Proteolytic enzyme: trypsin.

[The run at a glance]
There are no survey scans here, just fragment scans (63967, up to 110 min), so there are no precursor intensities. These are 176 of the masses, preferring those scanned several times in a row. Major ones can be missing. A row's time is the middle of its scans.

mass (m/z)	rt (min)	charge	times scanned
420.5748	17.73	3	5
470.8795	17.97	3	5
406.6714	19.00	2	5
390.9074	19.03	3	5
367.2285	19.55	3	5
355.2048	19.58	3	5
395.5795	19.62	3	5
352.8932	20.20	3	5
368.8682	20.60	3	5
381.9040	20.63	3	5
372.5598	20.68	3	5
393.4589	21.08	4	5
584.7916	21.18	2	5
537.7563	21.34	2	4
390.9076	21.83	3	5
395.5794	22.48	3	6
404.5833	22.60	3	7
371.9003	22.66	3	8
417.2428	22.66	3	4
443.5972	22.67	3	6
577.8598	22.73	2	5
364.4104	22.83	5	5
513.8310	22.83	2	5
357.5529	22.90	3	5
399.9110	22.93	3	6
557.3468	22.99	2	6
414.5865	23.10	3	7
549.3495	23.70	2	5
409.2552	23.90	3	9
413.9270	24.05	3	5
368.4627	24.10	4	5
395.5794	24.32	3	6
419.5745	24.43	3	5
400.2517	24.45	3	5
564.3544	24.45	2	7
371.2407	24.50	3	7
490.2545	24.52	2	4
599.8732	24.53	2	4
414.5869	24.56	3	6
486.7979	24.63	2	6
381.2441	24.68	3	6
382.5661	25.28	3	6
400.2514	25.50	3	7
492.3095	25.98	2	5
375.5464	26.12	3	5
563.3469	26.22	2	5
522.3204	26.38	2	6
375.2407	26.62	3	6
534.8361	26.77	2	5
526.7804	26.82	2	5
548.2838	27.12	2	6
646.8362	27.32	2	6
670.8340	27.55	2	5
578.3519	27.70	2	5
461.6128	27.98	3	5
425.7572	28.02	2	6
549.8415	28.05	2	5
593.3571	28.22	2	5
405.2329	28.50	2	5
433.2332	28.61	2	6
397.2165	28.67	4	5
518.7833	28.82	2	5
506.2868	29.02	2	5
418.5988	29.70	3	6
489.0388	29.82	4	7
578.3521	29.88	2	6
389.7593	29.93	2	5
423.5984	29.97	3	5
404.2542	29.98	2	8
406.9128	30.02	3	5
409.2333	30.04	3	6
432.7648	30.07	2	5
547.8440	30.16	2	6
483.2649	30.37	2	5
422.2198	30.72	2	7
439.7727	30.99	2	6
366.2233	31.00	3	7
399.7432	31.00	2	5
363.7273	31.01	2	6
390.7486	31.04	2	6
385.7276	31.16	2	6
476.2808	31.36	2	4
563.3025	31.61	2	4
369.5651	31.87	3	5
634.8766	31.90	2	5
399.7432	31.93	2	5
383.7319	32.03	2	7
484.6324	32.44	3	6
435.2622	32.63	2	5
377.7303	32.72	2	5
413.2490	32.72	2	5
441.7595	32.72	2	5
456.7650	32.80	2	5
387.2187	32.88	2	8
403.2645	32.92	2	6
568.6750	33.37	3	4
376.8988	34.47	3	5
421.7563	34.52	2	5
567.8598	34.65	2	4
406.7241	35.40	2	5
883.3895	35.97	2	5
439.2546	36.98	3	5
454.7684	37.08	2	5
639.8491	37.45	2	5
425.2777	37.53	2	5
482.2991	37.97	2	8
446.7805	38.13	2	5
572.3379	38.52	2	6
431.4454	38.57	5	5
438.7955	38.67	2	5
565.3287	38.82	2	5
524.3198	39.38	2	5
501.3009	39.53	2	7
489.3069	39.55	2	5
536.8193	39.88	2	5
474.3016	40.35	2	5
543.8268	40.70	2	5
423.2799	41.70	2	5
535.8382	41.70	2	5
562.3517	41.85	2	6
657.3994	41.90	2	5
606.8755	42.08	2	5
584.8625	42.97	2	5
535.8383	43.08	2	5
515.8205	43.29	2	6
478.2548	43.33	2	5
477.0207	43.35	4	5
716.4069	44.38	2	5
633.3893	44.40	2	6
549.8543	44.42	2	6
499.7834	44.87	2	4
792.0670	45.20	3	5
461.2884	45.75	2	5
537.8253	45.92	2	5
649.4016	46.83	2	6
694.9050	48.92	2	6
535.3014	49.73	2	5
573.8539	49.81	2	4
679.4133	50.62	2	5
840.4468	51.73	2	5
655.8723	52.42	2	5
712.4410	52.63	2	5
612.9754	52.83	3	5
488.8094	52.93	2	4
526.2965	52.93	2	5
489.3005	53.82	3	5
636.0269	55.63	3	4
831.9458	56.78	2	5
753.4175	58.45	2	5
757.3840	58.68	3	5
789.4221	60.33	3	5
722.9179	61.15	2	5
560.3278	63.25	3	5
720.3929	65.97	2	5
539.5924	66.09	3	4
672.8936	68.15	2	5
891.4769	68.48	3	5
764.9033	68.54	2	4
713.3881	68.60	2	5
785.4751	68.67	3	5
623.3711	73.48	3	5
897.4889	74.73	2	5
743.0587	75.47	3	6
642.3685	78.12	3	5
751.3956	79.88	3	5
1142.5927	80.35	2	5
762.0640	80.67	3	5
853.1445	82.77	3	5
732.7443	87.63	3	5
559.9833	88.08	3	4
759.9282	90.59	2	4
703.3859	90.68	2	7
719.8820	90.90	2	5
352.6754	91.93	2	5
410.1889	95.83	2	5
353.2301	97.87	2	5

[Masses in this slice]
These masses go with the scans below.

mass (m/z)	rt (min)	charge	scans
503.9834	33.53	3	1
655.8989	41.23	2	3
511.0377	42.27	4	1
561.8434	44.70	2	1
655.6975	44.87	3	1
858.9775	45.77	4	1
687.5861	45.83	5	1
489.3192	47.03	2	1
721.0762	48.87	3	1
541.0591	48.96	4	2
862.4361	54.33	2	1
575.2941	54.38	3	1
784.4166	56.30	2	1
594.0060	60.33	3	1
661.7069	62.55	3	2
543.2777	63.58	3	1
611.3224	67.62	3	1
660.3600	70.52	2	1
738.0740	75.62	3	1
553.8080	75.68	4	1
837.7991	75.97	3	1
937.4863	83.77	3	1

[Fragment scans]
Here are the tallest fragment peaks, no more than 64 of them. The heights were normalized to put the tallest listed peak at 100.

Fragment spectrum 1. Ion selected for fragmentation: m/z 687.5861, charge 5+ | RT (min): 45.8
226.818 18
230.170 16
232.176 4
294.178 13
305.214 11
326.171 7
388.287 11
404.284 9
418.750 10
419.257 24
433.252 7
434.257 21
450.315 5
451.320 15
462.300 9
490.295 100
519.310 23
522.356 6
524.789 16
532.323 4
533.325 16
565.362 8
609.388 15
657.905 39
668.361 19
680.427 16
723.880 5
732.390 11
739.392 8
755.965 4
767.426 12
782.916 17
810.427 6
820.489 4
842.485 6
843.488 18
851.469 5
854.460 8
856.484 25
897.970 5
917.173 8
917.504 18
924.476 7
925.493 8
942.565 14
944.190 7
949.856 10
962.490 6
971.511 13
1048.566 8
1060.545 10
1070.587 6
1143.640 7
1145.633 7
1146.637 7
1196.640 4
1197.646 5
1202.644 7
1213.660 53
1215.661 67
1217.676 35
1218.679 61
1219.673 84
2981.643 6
Candidate peptides: {"(tmtpro)-NAPPPTK(tmtpro)PVETQTQSTVPDK(tmtpro)NDR picked at isotope +1": 0.70, "(tmtpro)-NAPPPTK(tmtpro)PVETQ(deam)TQSTVPDK(tmtpro)NDR": 0.30}
The extra dalton could be deamidation or an isotope peak.
Assigned peaks under the best match: {"305.214": "whole tag", "326.171": "int(PVE)", "418.750": "y4(2+)", "419.257": "b1", "462.300": "a2", "490.295": "b2", "524.789": "y6(2+)", "657.905": "b7(2+)", "668.361": "y9(2+)", "723.880": "y10-NH3(2+)", "732.390": "y10(2+)", "755.965": "b9(2+)", "782.916": "y11(2+)", "820.489": "b10(2+)", "917.173": "y19(3+)", "917.504": "y19(3+)+i", "1048.566": "y6", "1143.640": "b16(2+)"}

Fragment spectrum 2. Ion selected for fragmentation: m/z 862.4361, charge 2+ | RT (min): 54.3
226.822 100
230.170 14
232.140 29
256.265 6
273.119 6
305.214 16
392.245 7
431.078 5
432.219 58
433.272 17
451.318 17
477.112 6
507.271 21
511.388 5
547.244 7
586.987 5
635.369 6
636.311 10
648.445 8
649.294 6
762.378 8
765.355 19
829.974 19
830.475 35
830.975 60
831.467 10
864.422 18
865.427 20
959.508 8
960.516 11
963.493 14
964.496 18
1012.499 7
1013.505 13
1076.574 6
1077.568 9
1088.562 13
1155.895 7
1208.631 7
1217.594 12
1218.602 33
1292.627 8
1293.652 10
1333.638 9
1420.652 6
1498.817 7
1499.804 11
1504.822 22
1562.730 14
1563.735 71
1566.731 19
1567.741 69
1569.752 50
Candidate peptides: {"(tmtpro)-SDEEVVLTDAEGR": 0.99}
Assigned peaks: {"232.140": "y2", "305.214": "whole tag", "392.245": "b1", "432.219": "y4", "507.271": "b2", "547.244": "y5", "636.311": "b3", "765.355": "b4", "864.422": "b5", "865.427": "b5+i", "959.508": "y9", "963.493": "b6", "1076.574": "b7", "1088.562": "y10", "1217.594": "y11"}

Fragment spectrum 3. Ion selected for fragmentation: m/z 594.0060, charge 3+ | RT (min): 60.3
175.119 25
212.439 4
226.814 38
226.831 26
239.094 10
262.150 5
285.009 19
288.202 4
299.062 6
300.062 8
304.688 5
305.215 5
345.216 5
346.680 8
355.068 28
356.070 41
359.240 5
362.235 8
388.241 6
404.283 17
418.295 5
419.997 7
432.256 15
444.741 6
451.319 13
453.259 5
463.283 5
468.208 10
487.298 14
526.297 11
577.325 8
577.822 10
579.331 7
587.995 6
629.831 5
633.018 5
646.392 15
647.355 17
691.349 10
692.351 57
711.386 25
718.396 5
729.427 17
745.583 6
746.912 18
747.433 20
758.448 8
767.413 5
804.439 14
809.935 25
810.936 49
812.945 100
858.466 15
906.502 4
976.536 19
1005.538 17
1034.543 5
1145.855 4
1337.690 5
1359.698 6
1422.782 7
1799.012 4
Candidate peptides: {"(tmtpro)-VTNRFEIEQAIR": 0.99}
Assigned peaks: {"175.119": "y1", "288.202": "y2", "305.215": "whole tag", "359.240": "y3", "388.241": "b4(2+)", "404.283": "b1", "453.259": "b5-NH3(2+)", "487.298": "y4", "526.297": "b6(2+)", "629.831": "y10-NH3(2+)", "647.355": "b8(2+)", "711.386": "b9(2+)", "729.427": "y6", "746.912": "b10(2+)", "758.448": "b4-NH3", "858.466": "y7", "1005.538": "y8", "1359.698": "y11-NH3"}

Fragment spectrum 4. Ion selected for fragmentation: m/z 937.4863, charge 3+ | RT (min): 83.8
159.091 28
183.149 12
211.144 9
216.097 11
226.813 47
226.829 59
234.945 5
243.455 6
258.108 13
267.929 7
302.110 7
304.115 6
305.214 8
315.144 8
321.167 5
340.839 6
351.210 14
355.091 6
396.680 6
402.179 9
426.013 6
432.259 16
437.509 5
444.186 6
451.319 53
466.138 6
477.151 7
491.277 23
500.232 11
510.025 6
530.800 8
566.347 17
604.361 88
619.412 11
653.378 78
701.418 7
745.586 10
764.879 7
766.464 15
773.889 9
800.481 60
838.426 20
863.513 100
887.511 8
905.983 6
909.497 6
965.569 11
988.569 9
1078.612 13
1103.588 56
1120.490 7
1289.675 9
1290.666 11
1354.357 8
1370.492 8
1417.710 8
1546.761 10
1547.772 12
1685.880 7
Candidate peptides: {"(tmtpro)-GELPVSTDWQEWNTPISDK(tmtpro)": 0.99}
Assigned peaks: {"159.091": "imm(W)", "183.149": "int(LP-CO)", "211.144": "int(LP)", "216.097": "int(NT)", "258.108": "int(QE)", "302.110": "int(DW)", "304.115": "int(STD)", "305.214": "whole tag", "315.144": "int(WQ)", "402.179": "int(WNT)", "432.259": "y5(2+)", "444.186": "int(WQE)", "451.319": "y1", "491.277": "b2", "500.232": "int(PVSTD)", "530.800": "y7-H2O(2+)", "566.347": "y2", "604.361": "b3", "653.378": "y3", "701.418": "b4", "766.464": "y4", "800.481": "b5", "863.513": "y5", "887.511": "b6", "988.569": "b7", "1078.612": "y7", "1103.588": "b8", "1289.675": "b9", "1417.710": "b10", "1546.761": "b11", "1547.772": "b11+i"}

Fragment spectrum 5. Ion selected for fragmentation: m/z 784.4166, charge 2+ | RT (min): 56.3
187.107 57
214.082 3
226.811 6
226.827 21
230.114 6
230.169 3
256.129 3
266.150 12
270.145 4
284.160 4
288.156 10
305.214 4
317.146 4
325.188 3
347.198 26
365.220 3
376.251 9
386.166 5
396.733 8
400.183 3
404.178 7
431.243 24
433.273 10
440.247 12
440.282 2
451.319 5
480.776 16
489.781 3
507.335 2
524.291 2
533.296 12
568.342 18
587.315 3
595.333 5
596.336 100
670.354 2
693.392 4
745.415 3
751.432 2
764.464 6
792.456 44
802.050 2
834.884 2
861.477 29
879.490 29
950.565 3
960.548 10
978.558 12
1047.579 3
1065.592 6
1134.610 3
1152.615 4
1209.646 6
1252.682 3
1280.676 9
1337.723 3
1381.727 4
Candidate peptides: {"(tmtpro)-AGYPVSVSSGATPA": 0.99}
Assigned peaks: {"187.107": "y2", "230.114": "int(GAT)", "266.150": "int(PVS-H2O)", "270.145": "y3-H2O", "284.160": "int(PVS)", "288.156": "y3", "305.214": "whole tag", "317.146": "int(SGAT)", "376.251": "b1", "433.273": "b2", "568.342": "a3", "596.336": "b3", "693.392": "b4", "764.464": "a5", "792.456": "b5", "861.477": "b6-H2O", "879.490": "b6", "950.565": "a7", "960.548": "b7-H2O", "978.558": "b7", "1047.579": "b8-H2O", "1065.592": "b8", "1134.610": "b9-H2O", "1152.615": "b9", "1209.646": "b10", "1252.682": "a11", "1280.676": "b11", "1381.727": "b12"}

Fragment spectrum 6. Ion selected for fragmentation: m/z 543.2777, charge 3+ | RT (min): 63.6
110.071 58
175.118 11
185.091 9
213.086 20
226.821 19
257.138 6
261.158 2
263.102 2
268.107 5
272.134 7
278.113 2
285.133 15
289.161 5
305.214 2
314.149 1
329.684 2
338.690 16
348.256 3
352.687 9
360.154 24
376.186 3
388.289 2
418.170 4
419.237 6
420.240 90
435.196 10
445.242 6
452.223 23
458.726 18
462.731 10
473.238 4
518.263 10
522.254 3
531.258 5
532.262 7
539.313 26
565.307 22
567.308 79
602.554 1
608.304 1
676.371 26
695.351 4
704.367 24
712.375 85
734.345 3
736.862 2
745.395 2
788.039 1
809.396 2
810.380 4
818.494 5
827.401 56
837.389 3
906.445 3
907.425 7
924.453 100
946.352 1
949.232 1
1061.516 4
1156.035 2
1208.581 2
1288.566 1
Candidate peptides: {"(tmtpro)-DFHPDFIYNR": 0.99}
Assigned peaks: {"110.071": "imm(H)", "175.118": "y1", "185.091": "int(PD-CO)", "213.086": "int(PD)", "257.138": "int(FH-CO)", "261.158": "int(FI)", "263.102": "int(DF)", "272.134": "y2-NH3", "278.113": "int(YN)", "285.133": "int(FH)", "289.161": "y2", "305.214": "whole tag", "352.687": "b3(2+)", "360.154": "int(PDF)", "376.186": "int(DFI)", "420.240": "b1", "435.196": "y3-NH3", "452.223": "y3", "458.726": "b5(2+)", "462.731": "y7(2+)", "473.238": "int(PDFI)", "522.254": "y8-H2O(2+)", "531.258": "y8(2+)", "532.262": "b6(2+)", "539.313": "a2", "565.307": "y4", "567.308": "b2", "676.371": "a3", "695.351": "y5-NH3", "704.367": "b3", "712.375": "y5", "809.396": "y6-H2O", "810.380": "y6-NH3", "827.401": "y6", "906.445": "y7-H2O", "907.425": "y7-NH3", "924.453": "y7", "1061.516": "y8", "1208.581": "y9"}

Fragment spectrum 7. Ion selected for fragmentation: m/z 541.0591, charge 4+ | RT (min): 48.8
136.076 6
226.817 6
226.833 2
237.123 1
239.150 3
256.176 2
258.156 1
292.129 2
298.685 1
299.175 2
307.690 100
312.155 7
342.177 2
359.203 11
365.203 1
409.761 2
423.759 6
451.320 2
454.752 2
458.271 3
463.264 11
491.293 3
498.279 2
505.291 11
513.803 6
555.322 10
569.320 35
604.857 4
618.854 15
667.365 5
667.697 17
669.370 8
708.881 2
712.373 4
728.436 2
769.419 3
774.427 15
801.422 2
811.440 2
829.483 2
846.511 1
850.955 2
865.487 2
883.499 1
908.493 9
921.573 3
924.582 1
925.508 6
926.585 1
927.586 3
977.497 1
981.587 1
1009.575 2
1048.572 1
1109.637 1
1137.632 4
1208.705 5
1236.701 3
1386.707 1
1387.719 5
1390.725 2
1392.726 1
Candidate peptides: {"(tmtpro)-RVGGATYQVPVDVRPSR": 0.99}
Assigned peaks: {"136.076": "imm(Y)", "256.176": "int(VR)", "258.156": "y4(2+)", "292.129": "int(YQ)", "298.685": "y5-H2O(2+)", "299.175": "y5-NH3(2+)", "307.690": "y5(2+)", "312.155": "int(PVD)", "342.177": "y3-NH3", "359.203": "y3", "365.203": "y6(2+)", "423.759": "b6(2+)", "454.752": "y8-NH3(2+)", "463.264": "y8(2+)", "498.279": "y4-NH3", "505.291": "b7(2+)", "569.320": "b8(2+)", "618.854": "b9(2+)", "708.881": "y12(2+)", "712.373": "y6-NH3", "728.436": "b5-NH3", "774.427": "b12(2+)", "801.422": "y15(2+)", "811.440": "y7-NH3", "829.483": "b6-NH3", "846.511": "b6", "850.955": "y16(2+)", "908.493": "y8-NH3", "1009.575": "b7", "1109.637": "a8", "1137.632": "b8", "1208.705": "a9", "1236.701": "b9"}

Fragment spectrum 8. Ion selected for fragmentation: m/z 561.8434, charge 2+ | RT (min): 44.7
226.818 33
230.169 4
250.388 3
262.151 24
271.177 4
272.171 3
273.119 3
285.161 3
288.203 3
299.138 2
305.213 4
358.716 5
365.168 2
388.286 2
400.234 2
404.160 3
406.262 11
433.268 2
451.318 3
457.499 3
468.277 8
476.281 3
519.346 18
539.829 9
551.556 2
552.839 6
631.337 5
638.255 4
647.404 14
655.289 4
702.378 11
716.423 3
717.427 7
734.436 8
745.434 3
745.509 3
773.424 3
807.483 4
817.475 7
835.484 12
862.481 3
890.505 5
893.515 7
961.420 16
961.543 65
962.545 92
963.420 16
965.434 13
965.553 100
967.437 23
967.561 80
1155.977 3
Candidate peptides: {"(tmtpro)-TIQSTLR": 0.90}
Assigned peaks: {"271.177": "y2-NH3", "288.203": "y2", "305.213": "whole tag", "406.262": "b1", "476.281": "y4", "519.346": "b2", "552.839": "p-H2O(2+)", "647.404": "b3", "716.423": "b4-H2O", "717.427": "y6", "734.436": "b4", "817.475": "b5-H2O", "835.484": "b5"}

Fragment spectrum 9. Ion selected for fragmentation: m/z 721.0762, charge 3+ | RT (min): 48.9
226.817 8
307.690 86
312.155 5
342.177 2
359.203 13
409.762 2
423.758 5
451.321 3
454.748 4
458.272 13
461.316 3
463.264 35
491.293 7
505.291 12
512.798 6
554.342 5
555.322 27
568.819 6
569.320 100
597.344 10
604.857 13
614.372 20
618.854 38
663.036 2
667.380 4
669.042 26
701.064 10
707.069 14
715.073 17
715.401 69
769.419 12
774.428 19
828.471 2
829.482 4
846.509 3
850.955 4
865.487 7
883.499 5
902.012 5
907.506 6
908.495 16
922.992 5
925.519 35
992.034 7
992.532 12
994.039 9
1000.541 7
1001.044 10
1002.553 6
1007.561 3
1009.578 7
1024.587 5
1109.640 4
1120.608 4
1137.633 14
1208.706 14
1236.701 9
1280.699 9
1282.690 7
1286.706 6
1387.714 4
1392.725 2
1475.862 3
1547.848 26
Same neutral mass as scan 7, at another charge and at about the same time. Shared peaks include that scan's b8(2+), b9, b9(2+), b12(2+), y3, y5(2+), y8(2+) and y16(2+).
Candidate peptides: {"(tmtpro)-RVGGATYQVPVDVRPSR": 0.99}
Assigned peaks: {"307.690": "y5(2+)", "312.155": "int(PVD)", "342.177": "y3-NH3", "359.203": "y3", "423.758": "b6(2+)", "454.748": "y8-NH3(2+)", "461.316": "b1", "463.264": "y8(2+)", "505.291": "b7(2+)", "512.798": "y9(2+)", "569.320": "b8(2+)", "597.344": "y5-NH3", "614.372": "y5", "618.854": "b9(2+)", "667.380": "b10(2+)", "715.073": "p-H2O(3+)", "715.401": "p-NH3(3+)", "774.428": "b12(2+)", "828.471": "y7", "829.482": "b6-NH3", "846.509": "b6", "850.955": "y16(2+)", "902.012": "b14(2+)", "907.506": "y8-H2O", "908.495": "y8-NH3", "925.519": "y8", "1007.561": "y9-NH3", "1009.578": "b7", "1024.587": "y9", "1109.640": "a8", "1120.608": "b8-NH3", "1137.633": "b8", "1208.706": "a9", "1236.701": "b9", "1547.848": "b12"}

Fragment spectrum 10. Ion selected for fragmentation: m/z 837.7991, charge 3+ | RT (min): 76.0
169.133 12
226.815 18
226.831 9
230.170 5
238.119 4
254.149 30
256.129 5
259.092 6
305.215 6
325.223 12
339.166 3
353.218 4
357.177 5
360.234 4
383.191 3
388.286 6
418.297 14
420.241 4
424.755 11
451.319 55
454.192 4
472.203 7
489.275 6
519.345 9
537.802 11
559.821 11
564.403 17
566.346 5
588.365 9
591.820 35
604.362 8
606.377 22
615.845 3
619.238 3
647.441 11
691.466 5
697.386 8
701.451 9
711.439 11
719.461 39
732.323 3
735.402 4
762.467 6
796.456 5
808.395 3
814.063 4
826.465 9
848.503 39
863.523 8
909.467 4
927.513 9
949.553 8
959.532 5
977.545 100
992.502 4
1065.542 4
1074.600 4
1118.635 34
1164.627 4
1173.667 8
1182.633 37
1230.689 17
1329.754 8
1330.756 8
Candidate peptides: {"(tmtpro)-LTSIEEPVGVPSATDM(ox)IK(tmtpro)": 0.99}
Assigned peaks: {"238.119": "int(PSA-H2O)", "254.149": "int(PVG)", "256.129": "int(PSA)", "259.092": "int(EE)", "305.215": "whole tag", "353.218": "int(PVGV)", "357.177": "int(PSAT)", "383.191": "int(EPVG)", "418.297": "b1", "451.319": "y1", "472.203": "int(PSATD)", "519.345": "b2", "559.821": "y8-CH4SO(2+)", "564.403": "y2", "588.365": "b3-H2O", "591.820": "y8(2+)", "606.377": "b3", "619.238": "int(PSATDM(ox))", "647.441": "y3-CH4SO", "691.466": "a4", "701.451": "b4-H2O", "711.439": "y3", "719.461": "b4", "762.467": "y4-CH4SO", "826.465": "y4", "848.503": "b5", "927.513": "y5", "949.553": "a6", "959.532": "b6-H2O", "977.545": "b6", "1074.600": "b7", "1118.635": "y8-CH4SO", "1164.627": "y8-H2O", "1173.667": "b8", "1182.633": "y8", "1230.689": "b9", "1329.754": "b10", "1330.756": "b10+i"}

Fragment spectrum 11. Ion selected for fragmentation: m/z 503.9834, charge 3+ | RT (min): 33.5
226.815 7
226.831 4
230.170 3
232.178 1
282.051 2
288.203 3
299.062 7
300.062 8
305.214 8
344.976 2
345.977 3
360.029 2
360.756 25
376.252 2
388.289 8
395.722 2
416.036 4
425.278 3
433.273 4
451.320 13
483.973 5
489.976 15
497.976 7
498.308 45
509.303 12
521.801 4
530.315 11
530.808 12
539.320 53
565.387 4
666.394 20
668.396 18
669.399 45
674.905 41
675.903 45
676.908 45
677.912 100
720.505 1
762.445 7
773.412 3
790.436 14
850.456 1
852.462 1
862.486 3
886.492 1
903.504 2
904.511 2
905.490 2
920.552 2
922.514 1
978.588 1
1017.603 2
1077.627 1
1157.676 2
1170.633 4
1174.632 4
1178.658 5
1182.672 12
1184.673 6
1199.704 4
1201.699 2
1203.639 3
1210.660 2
Candidate peptides: {"(tmtpro)-AREELRK(tmtpro)": 0.99}
Assigned peaks: {"305.214": "whole tag", "360.756": "y3(2+)", "376.252": "b1", "395.722": "b4(2+)", "425.278": "y4(2+)", "451.320": "y1", "497.976": "p-H2O(3+)", "498.308": "p-NH3(3+)", "521.801": "b6-NH3(2+)", "530.315": "b6(2+)", "720.505": "y3", "762.445": "a4", "773.412": "b4-NH3", "790.436": "b4", "886.492": "b5-NH3", "978.588": "y5"}

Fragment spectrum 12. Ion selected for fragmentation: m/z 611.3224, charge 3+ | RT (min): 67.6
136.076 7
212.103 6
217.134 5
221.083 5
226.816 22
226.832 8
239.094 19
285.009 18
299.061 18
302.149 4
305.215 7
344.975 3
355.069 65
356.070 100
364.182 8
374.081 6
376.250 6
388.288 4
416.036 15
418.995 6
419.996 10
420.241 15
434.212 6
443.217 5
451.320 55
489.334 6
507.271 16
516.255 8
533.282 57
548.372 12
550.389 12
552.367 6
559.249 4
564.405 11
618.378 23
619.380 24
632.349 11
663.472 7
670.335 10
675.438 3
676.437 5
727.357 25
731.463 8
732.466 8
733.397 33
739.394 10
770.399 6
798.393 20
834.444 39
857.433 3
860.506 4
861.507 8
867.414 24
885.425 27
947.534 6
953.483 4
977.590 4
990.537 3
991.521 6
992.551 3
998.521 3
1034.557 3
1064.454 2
Candidate peptides: {"(tmtpro)-N(deam)SYGASLTTVPNFR": 0.99}
Assigned peaks: {"136.076": "imm(Y)", "305.215": "whole tag", "420.241": "b1", "507.271": "b2", "516.255": "y4-NH3", "533.282": "y4", "632.349": "y5", "670.335": "b3", "727.357": "b4", "733.397": "y6", "770.399": "a5", "798.393": "b5", "834.444": "y7", "857.433": "a6", "867.414": "b6-H2O", "885.425": "b6", "947.534": "y8", "1034.557": "y9"}

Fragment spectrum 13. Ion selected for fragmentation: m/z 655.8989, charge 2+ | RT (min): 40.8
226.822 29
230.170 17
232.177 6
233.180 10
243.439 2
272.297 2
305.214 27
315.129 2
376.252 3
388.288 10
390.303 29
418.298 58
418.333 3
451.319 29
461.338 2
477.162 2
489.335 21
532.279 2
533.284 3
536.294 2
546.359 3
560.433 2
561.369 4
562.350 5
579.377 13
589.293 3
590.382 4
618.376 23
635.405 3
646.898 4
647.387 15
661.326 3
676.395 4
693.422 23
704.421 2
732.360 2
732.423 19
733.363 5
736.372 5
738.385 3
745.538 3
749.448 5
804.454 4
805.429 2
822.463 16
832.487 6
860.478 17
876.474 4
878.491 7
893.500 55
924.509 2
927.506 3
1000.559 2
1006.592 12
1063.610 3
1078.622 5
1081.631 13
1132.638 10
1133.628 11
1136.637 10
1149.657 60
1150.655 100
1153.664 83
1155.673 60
Candidate peptides: {"(tmtpro)-LAENAGK(tmtpro)": 0.75}
Assigned peaks: {"305.214": "whole tag", "315.129": "int(AEN)", "390.303": "a1", "418.298": "b1", "451.319": "y1", "461.338": "a2", "489.335": "b2", "561.369": "y3-H2O", "562.350": "y3-NH3", "579.377": "y3", "590.382": "a3", "618.376": "b3", "646.898": "p-H2O(2+)", "647.387": "p-NH3(2+)", "676.395": "y4-NH3", "693.422": "y4", "704.421": "a4", "732.423": "b4", "804.454": "y5-H2O", "805.429": "y5-NH3", "822.463": "y5", "832.487": "a6", "860.478": "b6", "876.474": "y6-NH3", "893.500": "y6"}

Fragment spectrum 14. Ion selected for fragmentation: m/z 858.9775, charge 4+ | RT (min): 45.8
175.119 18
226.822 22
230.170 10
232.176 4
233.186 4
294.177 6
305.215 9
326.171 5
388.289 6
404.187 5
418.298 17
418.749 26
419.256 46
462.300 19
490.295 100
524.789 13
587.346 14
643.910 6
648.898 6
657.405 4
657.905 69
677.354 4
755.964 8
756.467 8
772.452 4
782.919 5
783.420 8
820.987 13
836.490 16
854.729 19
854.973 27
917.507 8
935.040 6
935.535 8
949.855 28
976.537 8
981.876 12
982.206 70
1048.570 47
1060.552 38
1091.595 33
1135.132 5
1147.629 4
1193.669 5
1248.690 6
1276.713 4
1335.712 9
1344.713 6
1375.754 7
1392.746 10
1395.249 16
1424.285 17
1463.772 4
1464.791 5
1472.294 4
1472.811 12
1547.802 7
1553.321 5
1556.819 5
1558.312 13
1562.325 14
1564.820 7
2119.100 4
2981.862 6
Candidate peptides: {"(tmtpro)-NAPPPTK(tmtpro)PVETQTQSTVPDK(tmtpro)NDR": 0.99}
Assigned peaks: {"175.119": "y1", "305.215": "whole tag", "326.171": "int(PVE)", "404.187": "y3", "418.749": "y4(2+)", "419.256": "b1", "462.300": "a2", "490.295": "b2", "524.789": "y6(2+)", "587.346": "b3", "648.898": "b7-H2O(2+)", "657.905": "b7(2+)", "755.964": "b9(2+)", "756.467": "b9(2+)+i", "782.919": "y11(2+)", "783.420": "y11(2+)+i", "836.490": "y4", "854.729": "p-NH3(4+)", "854.973": "p-NH3(4+)+i", "935.040": "b12(2+)", "935.535": "b12(2+)+i", "981.876": "y21(3+)", "1048.570": "y6", "1135.132": "b16-NH3(2+)", "1147.629": "y7", "1248.690": "y8", "1335.712": "y9", "1463.772": "y10", "1472.294": "y21(2+)", "1547.802": "y11-NH3", "1564.820": "y11", "2119.100": "y16"}

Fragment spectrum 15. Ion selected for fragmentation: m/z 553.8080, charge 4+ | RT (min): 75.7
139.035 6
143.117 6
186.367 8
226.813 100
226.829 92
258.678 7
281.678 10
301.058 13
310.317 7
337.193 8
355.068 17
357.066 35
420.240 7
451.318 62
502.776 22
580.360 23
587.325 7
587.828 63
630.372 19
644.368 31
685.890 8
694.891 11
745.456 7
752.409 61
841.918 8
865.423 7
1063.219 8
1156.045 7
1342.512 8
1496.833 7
Candidate peptides: {"(tmtpro)-DRWLELGLTDEEK(tmtpro)": 0.99}
Assigned peaks: {"281.678": "y2-H2O(2+)", "420.240": "b1", "451.318": "y1", "502.776": "b5(2+)", "580.360": "y2", "587.828": "b7(2+)", "644.368": "b8(2+)", "685.890": "b9-H2O(2+)", "694.891": "b9(2+)", "752.409": "b10(2+)"}

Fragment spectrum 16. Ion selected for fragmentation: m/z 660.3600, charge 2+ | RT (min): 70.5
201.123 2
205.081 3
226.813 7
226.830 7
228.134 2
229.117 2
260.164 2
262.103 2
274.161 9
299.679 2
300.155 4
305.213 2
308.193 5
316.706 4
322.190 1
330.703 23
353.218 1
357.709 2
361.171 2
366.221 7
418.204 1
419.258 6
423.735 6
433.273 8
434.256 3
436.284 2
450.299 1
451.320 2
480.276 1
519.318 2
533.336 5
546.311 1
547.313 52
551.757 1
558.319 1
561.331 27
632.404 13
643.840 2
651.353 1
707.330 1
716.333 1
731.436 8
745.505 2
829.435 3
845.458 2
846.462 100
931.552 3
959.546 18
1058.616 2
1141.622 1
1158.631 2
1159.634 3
Candidate peptides: {"(tmtpro)-NQIADLVGAD": 0.99}
Assigned peaks: {"201.123": "int(DL-CO)", "205.081": "y2", "228.134": "int(VGA)", "229.117": "int(DL)", "262.103": "y3", "300.155": "int(IAD)", "305.213": "whole tag", "361.171": "y4", "419.258": "b1", "519.318": "a2", "547.313": "b2", "632.404": "a3", "651.353": "p-H2O(2+)", "731.436": "b4", "829.435": "b5-NH3", "846.462": "b5", "931.552": "a6", "959.546": "b6", "1058.616": "b7"}

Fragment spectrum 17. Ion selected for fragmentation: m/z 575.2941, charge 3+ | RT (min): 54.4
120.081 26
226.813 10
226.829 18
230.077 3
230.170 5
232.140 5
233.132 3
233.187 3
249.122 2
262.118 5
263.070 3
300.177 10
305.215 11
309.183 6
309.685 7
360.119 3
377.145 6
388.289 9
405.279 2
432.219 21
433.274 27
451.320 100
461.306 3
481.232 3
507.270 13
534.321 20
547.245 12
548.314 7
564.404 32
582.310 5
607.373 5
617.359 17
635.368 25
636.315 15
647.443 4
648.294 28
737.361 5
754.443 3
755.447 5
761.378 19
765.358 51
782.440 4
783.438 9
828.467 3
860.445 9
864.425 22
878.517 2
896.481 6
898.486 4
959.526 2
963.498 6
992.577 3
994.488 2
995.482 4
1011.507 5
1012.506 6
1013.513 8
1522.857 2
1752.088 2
The same neutral mass as scan 2, in a different charge state and at about the same time. Recurring here: scan 2's b2, b3, b4, b5, b6, y2, y4 and y5.
Candidate peptides: {"(tmtpro)-SDEEVVLTDAEGR": 0.99}
Assigned peaks: {"232.140": "y2", "305.215": "whole tag", "432.219": "y4", "507.270": "b2", "547.245": "y5", "636.315": "b3", "648.294": "y6", "737.361": "a4", "761.378": "y7", "765.358": "b4", "860.445": "y8", "864.425": "b5", "963.498": "b6"}

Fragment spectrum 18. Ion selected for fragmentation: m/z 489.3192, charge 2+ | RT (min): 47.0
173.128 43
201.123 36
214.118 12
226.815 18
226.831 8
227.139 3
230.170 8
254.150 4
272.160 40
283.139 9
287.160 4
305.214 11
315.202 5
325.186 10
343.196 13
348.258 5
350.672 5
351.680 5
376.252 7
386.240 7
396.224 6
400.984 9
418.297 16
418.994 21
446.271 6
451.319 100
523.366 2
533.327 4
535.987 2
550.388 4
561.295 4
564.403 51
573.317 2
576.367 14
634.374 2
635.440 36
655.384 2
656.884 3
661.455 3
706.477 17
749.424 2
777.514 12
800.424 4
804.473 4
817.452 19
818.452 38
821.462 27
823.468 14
Candidate peptides: {"SIAAAIK(tmtpro)": 0.98}
Assigned peaks: {"173.128": "a2", "201.123": "b2", "214.118": "int(AAA)", "254.150": "b3-H2O", "272.160": "b3", "305.214": "whole tag", "315.202": "a4", "325.186": "b4-H2O", "343.196": "b4", "396.224": "b5-H2O", "451.319": "y1", "564.403": "y2", "635.440": "y3", "706.477": "y4", "777.514": "y5"}

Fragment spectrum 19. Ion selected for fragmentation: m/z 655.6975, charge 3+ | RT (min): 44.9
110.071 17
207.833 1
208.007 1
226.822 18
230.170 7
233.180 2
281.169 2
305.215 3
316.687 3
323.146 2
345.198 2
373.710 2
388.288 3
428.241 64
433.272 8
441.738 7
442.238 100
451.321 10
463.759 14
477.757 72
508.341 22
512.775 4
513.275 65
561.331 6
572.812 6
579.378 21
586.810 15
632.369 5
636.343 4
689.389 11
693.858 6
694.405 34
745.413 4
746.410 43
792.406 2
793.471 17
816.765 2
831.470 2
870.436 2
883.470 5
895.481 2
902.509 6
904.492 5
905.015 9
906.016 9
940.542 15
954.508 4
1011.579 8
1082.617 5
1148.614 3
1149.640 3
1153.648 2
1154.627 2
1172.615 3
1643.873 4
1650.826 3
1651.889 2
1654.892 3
Candidate peptides: {"(tmtpro)-QQAGGHAAFVDAGK(tmtpro)": 0.99}
Assigned peaks: {"110.071": "imm(H)", "305.215": "whole tag", "323.146": "int(AGGH)", "433.272": "b1", "442.238": "b6(2+)", "451.321": "y1", "477.757": "b7(2+)", "508.341": "y2", "513.275": "b8(2+)", "561.331": "b2", "579.378": "y3", "586.810": "b9(2+)", "632.369": "b3", "636.343": "b10(2+)", "689.389": "b4", "693.858": "b11(2+)", "694.405": "y4", "746.410": "b5", "793.471": "y5", "883.470": "b6", "940.542": "y6", "954.508": "b7", "1011.579": "y7", "1082.617": "y8", "1172.615": "b9"}

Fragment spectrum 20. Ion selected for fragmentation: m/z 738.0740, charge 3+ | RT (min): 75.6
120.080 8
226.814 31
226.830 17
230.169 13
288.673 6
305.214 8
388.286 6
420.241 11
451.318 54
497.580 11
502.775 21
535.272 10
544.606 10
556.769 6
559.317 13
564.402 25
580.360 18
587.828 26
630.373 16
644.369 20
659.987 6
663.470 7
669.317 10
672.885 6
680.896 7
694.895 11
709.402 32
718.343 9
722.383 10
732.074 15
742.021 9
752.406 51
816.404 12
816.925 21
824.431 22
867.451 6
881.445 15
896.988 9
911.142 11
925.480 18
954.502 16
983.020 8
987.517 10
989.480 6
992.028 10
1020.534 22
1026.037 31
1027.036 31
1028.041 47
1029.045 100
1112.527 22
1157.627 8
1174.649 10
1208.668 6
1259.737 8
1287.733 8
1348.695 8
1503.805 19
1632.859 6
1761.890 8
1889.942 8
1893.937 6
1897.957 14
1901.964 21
The same neutral mass as scan 15, in a different charge state and at about the same time. Recurring here: scan 15's b1, b5(2+), b7(2+), b8(2+), b9(2+), b10(2+), y1 and y2.
Candidate peptides: {"(tmtpro)-DRWLELGLTDEEK(tmtpro)": 0.99}
Assigned peaks: {"288.673": "b2(2+)", "305.214": "whole tag", "420.241": "b1", "451.318": "y1", "502.775": "b5(2+)", "559.317": "b6(2+)", "580.360": "y2", "587.828": "b7(2+)", "644.369": "b8(2+)", "694.895": "b9(2+)", "709.402": "y3", "732.074": "p-H2O(3+)", "752.406": "b10(2+)", "816.925": "b11(2+)", "824.431": "y4", "881.445": "b12(2+)", "896.988": "y12(2+)", "925.480": "y5", "987.517": "b5-NH3", "1157.627": "b7-NH3", "1174.649": "b7", "1208.668": "y8", "1259.737": "a8", "1287.733": "b8", "1503.805": "b10", "1632.859": "b11", "1761.890": "b12"}

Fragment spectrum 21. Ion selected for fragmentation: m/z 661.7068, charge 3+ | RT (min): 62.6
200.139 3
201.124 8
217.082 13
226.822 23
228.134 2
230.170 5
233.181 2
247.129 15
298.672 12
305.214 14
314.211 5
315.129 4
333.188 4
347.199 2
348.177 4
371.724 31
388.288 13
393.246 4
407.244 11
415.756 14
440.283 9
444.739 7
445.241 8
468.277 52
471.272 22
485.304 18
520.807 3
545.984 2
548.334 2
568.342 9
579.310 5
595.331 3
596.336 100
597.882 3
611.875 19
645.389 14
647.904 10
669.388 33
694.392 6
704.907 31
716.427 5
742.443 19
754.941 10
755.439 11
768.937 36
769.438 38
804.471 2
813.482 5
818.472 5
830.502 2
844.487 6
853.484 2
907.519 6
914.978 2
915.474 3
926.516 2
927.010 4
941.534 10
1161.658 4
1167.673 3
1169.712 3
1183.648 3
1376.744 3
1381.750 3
Candidate peptides: {"(tmtpro)-YQPPK(tmtpro)DAQVTDL": 0.99}
Assigned peaks: {"200.139": "int(QV-CO)", "201.124": "int(VT)", "217.082": "int(TD)", "228.134": "int(QV)", "247.129": "y2", "305.214": "whole tag", "315.129": "int(DAQ)", "348.177": "y3", "440.283": "a1", "468.277": "b1", "548.334": "int(K(tmtpro)D)", "568.342": "a2", "579.310": "b2-NH3", "596.336": "b2", "611.875": "b5(2+)", "645.389": "int(PK(tmtpro)D)", "669.388": "b6(2+)", "694.392": "y10(2+)", "704.907": "b7(2+)", "716.427": "int(PK(tmtpro)DA)", "742.443": "int(PPK(tmtpro)D)", "768.937": "b8(2+)", "769.438": "b8(2+)+i", "813.482": "int(PPK(tmtpro)DA)", "818.472": "b9(2+)", "844.487": "int(PK(tmtpro)DAQ)", "926.516": "b11(2+)", "927.010": "b11(2+)+i", "941.534": "int(PPK(tmtpro)DAQ)"}

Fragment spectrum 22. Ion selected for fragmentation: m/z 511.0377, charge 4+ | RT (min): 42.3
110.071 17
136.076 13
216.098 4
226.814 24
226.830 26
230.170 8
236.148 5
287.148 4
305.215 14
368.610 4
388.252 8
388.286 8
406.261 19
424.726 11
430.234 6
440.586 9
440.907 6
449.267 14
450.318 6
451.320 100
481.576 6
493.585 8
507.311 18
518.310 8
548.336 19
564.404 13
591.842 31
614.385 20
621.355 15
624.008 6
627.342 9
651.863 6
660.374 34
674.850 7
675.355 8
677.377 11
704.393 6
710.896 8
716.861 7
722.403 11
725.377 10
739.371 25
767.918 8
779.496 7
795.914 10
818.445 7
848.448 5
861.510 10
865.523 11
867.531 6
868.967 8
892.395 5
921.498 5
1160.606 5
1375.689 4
Candidate peptides: {"(tmtpro)-TTNTHFRGEELK(tmtpro)": 0.99}
Assigned peaks: {"110.071": "imm(H)", "216.098": "int(TN)", "305.215": "whole tag", "406.261": "b1", "430.234": "b5(2+)", "440.586": "y8(3+)", "451.320": "y1", "507.311": "b2", "518.310": "y6(2+)", "564.404": "y2", "591.842": "y7(2+)", "621.355": "b3", "651.863": "y8-NH3(2+)", "660.374": "y8(2+)", "674.850": "b9(2+)", "675.355": "b9(2+)+i", "704.393": "b4-H2O", "710.896": "y9(2+)", "722.403": "b4", "739.371": "b10(2+)", "767.918": "y10(2+)", "795.914": "b11(2+)", "818.445": "y11(2+)", "861.510": "y5-H2O"}

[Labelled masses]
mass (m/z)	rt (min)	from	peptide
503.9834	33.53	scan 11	(tmtpro)-AREELRK(tmtpro)
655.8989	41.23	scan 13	(tmtpro)-LAENAGK(tmtpro) (uncertain)
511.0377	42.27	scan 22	(tmtpro)-TTNTHFRGEELK(tmtpro)
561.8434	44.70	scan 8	(tmtpro)-TIQSTLR
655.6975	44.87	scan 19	(tmtpro)-QQAGGHAAFVDAGK(tmtpro)
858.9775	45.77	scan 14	(tmtpro)-NAPPPTK(tmtpro)PVETQTQSTVPDK(tmtpro)NDR
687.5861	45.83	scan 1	(tmtpro)-NAPPPTK(tmtpro)PVETQTQSTVPDK(tmtpro)NDR picked at isotope +1 (uncertain)
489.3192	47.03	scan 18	SIAAAIK(tmtpro)
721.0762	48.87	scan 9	(tmtpro)-RVGGATYQVPVDVRPSR
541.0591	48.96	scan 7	(tmtpro)-RVGGATYQVPVDVRPSR
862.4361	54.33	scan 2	(tmtpro)-SDEEVVLTDAEGR
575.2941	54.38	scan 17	(tmtpro)-SDEEVVLTDAEGR
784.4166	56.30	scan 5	(tmtpro)-AGYPVSVSSGATPA
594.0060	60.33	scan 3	(tmtpro)-VTNRFEIEQAIR
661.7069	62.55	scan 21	(tmtpro)-YQPPK(tmtpro)DAQVTDL
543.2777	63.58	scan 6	(tmtpro)-DFHPDFIYNR
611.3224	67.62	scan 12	(tmtpro)-N(deam)SYGASLTTVPNFR
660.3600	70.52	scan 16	(tmtpro)-NQIADLVGAD
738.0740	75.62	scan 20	(tmtpro)-DRWLELGLTDEEK(tmtpro)
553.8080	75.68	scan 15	(tmtpro)-DRWLELGLTDEEK(tmtpro)
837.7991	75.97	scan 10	(tmtpro)-LTSIEEPVGVPSATDM(ox)IK(tmtpro)
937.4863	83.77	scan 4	(tmtpro)-GELPVSTDWQEWNTPISDK(tmtpro)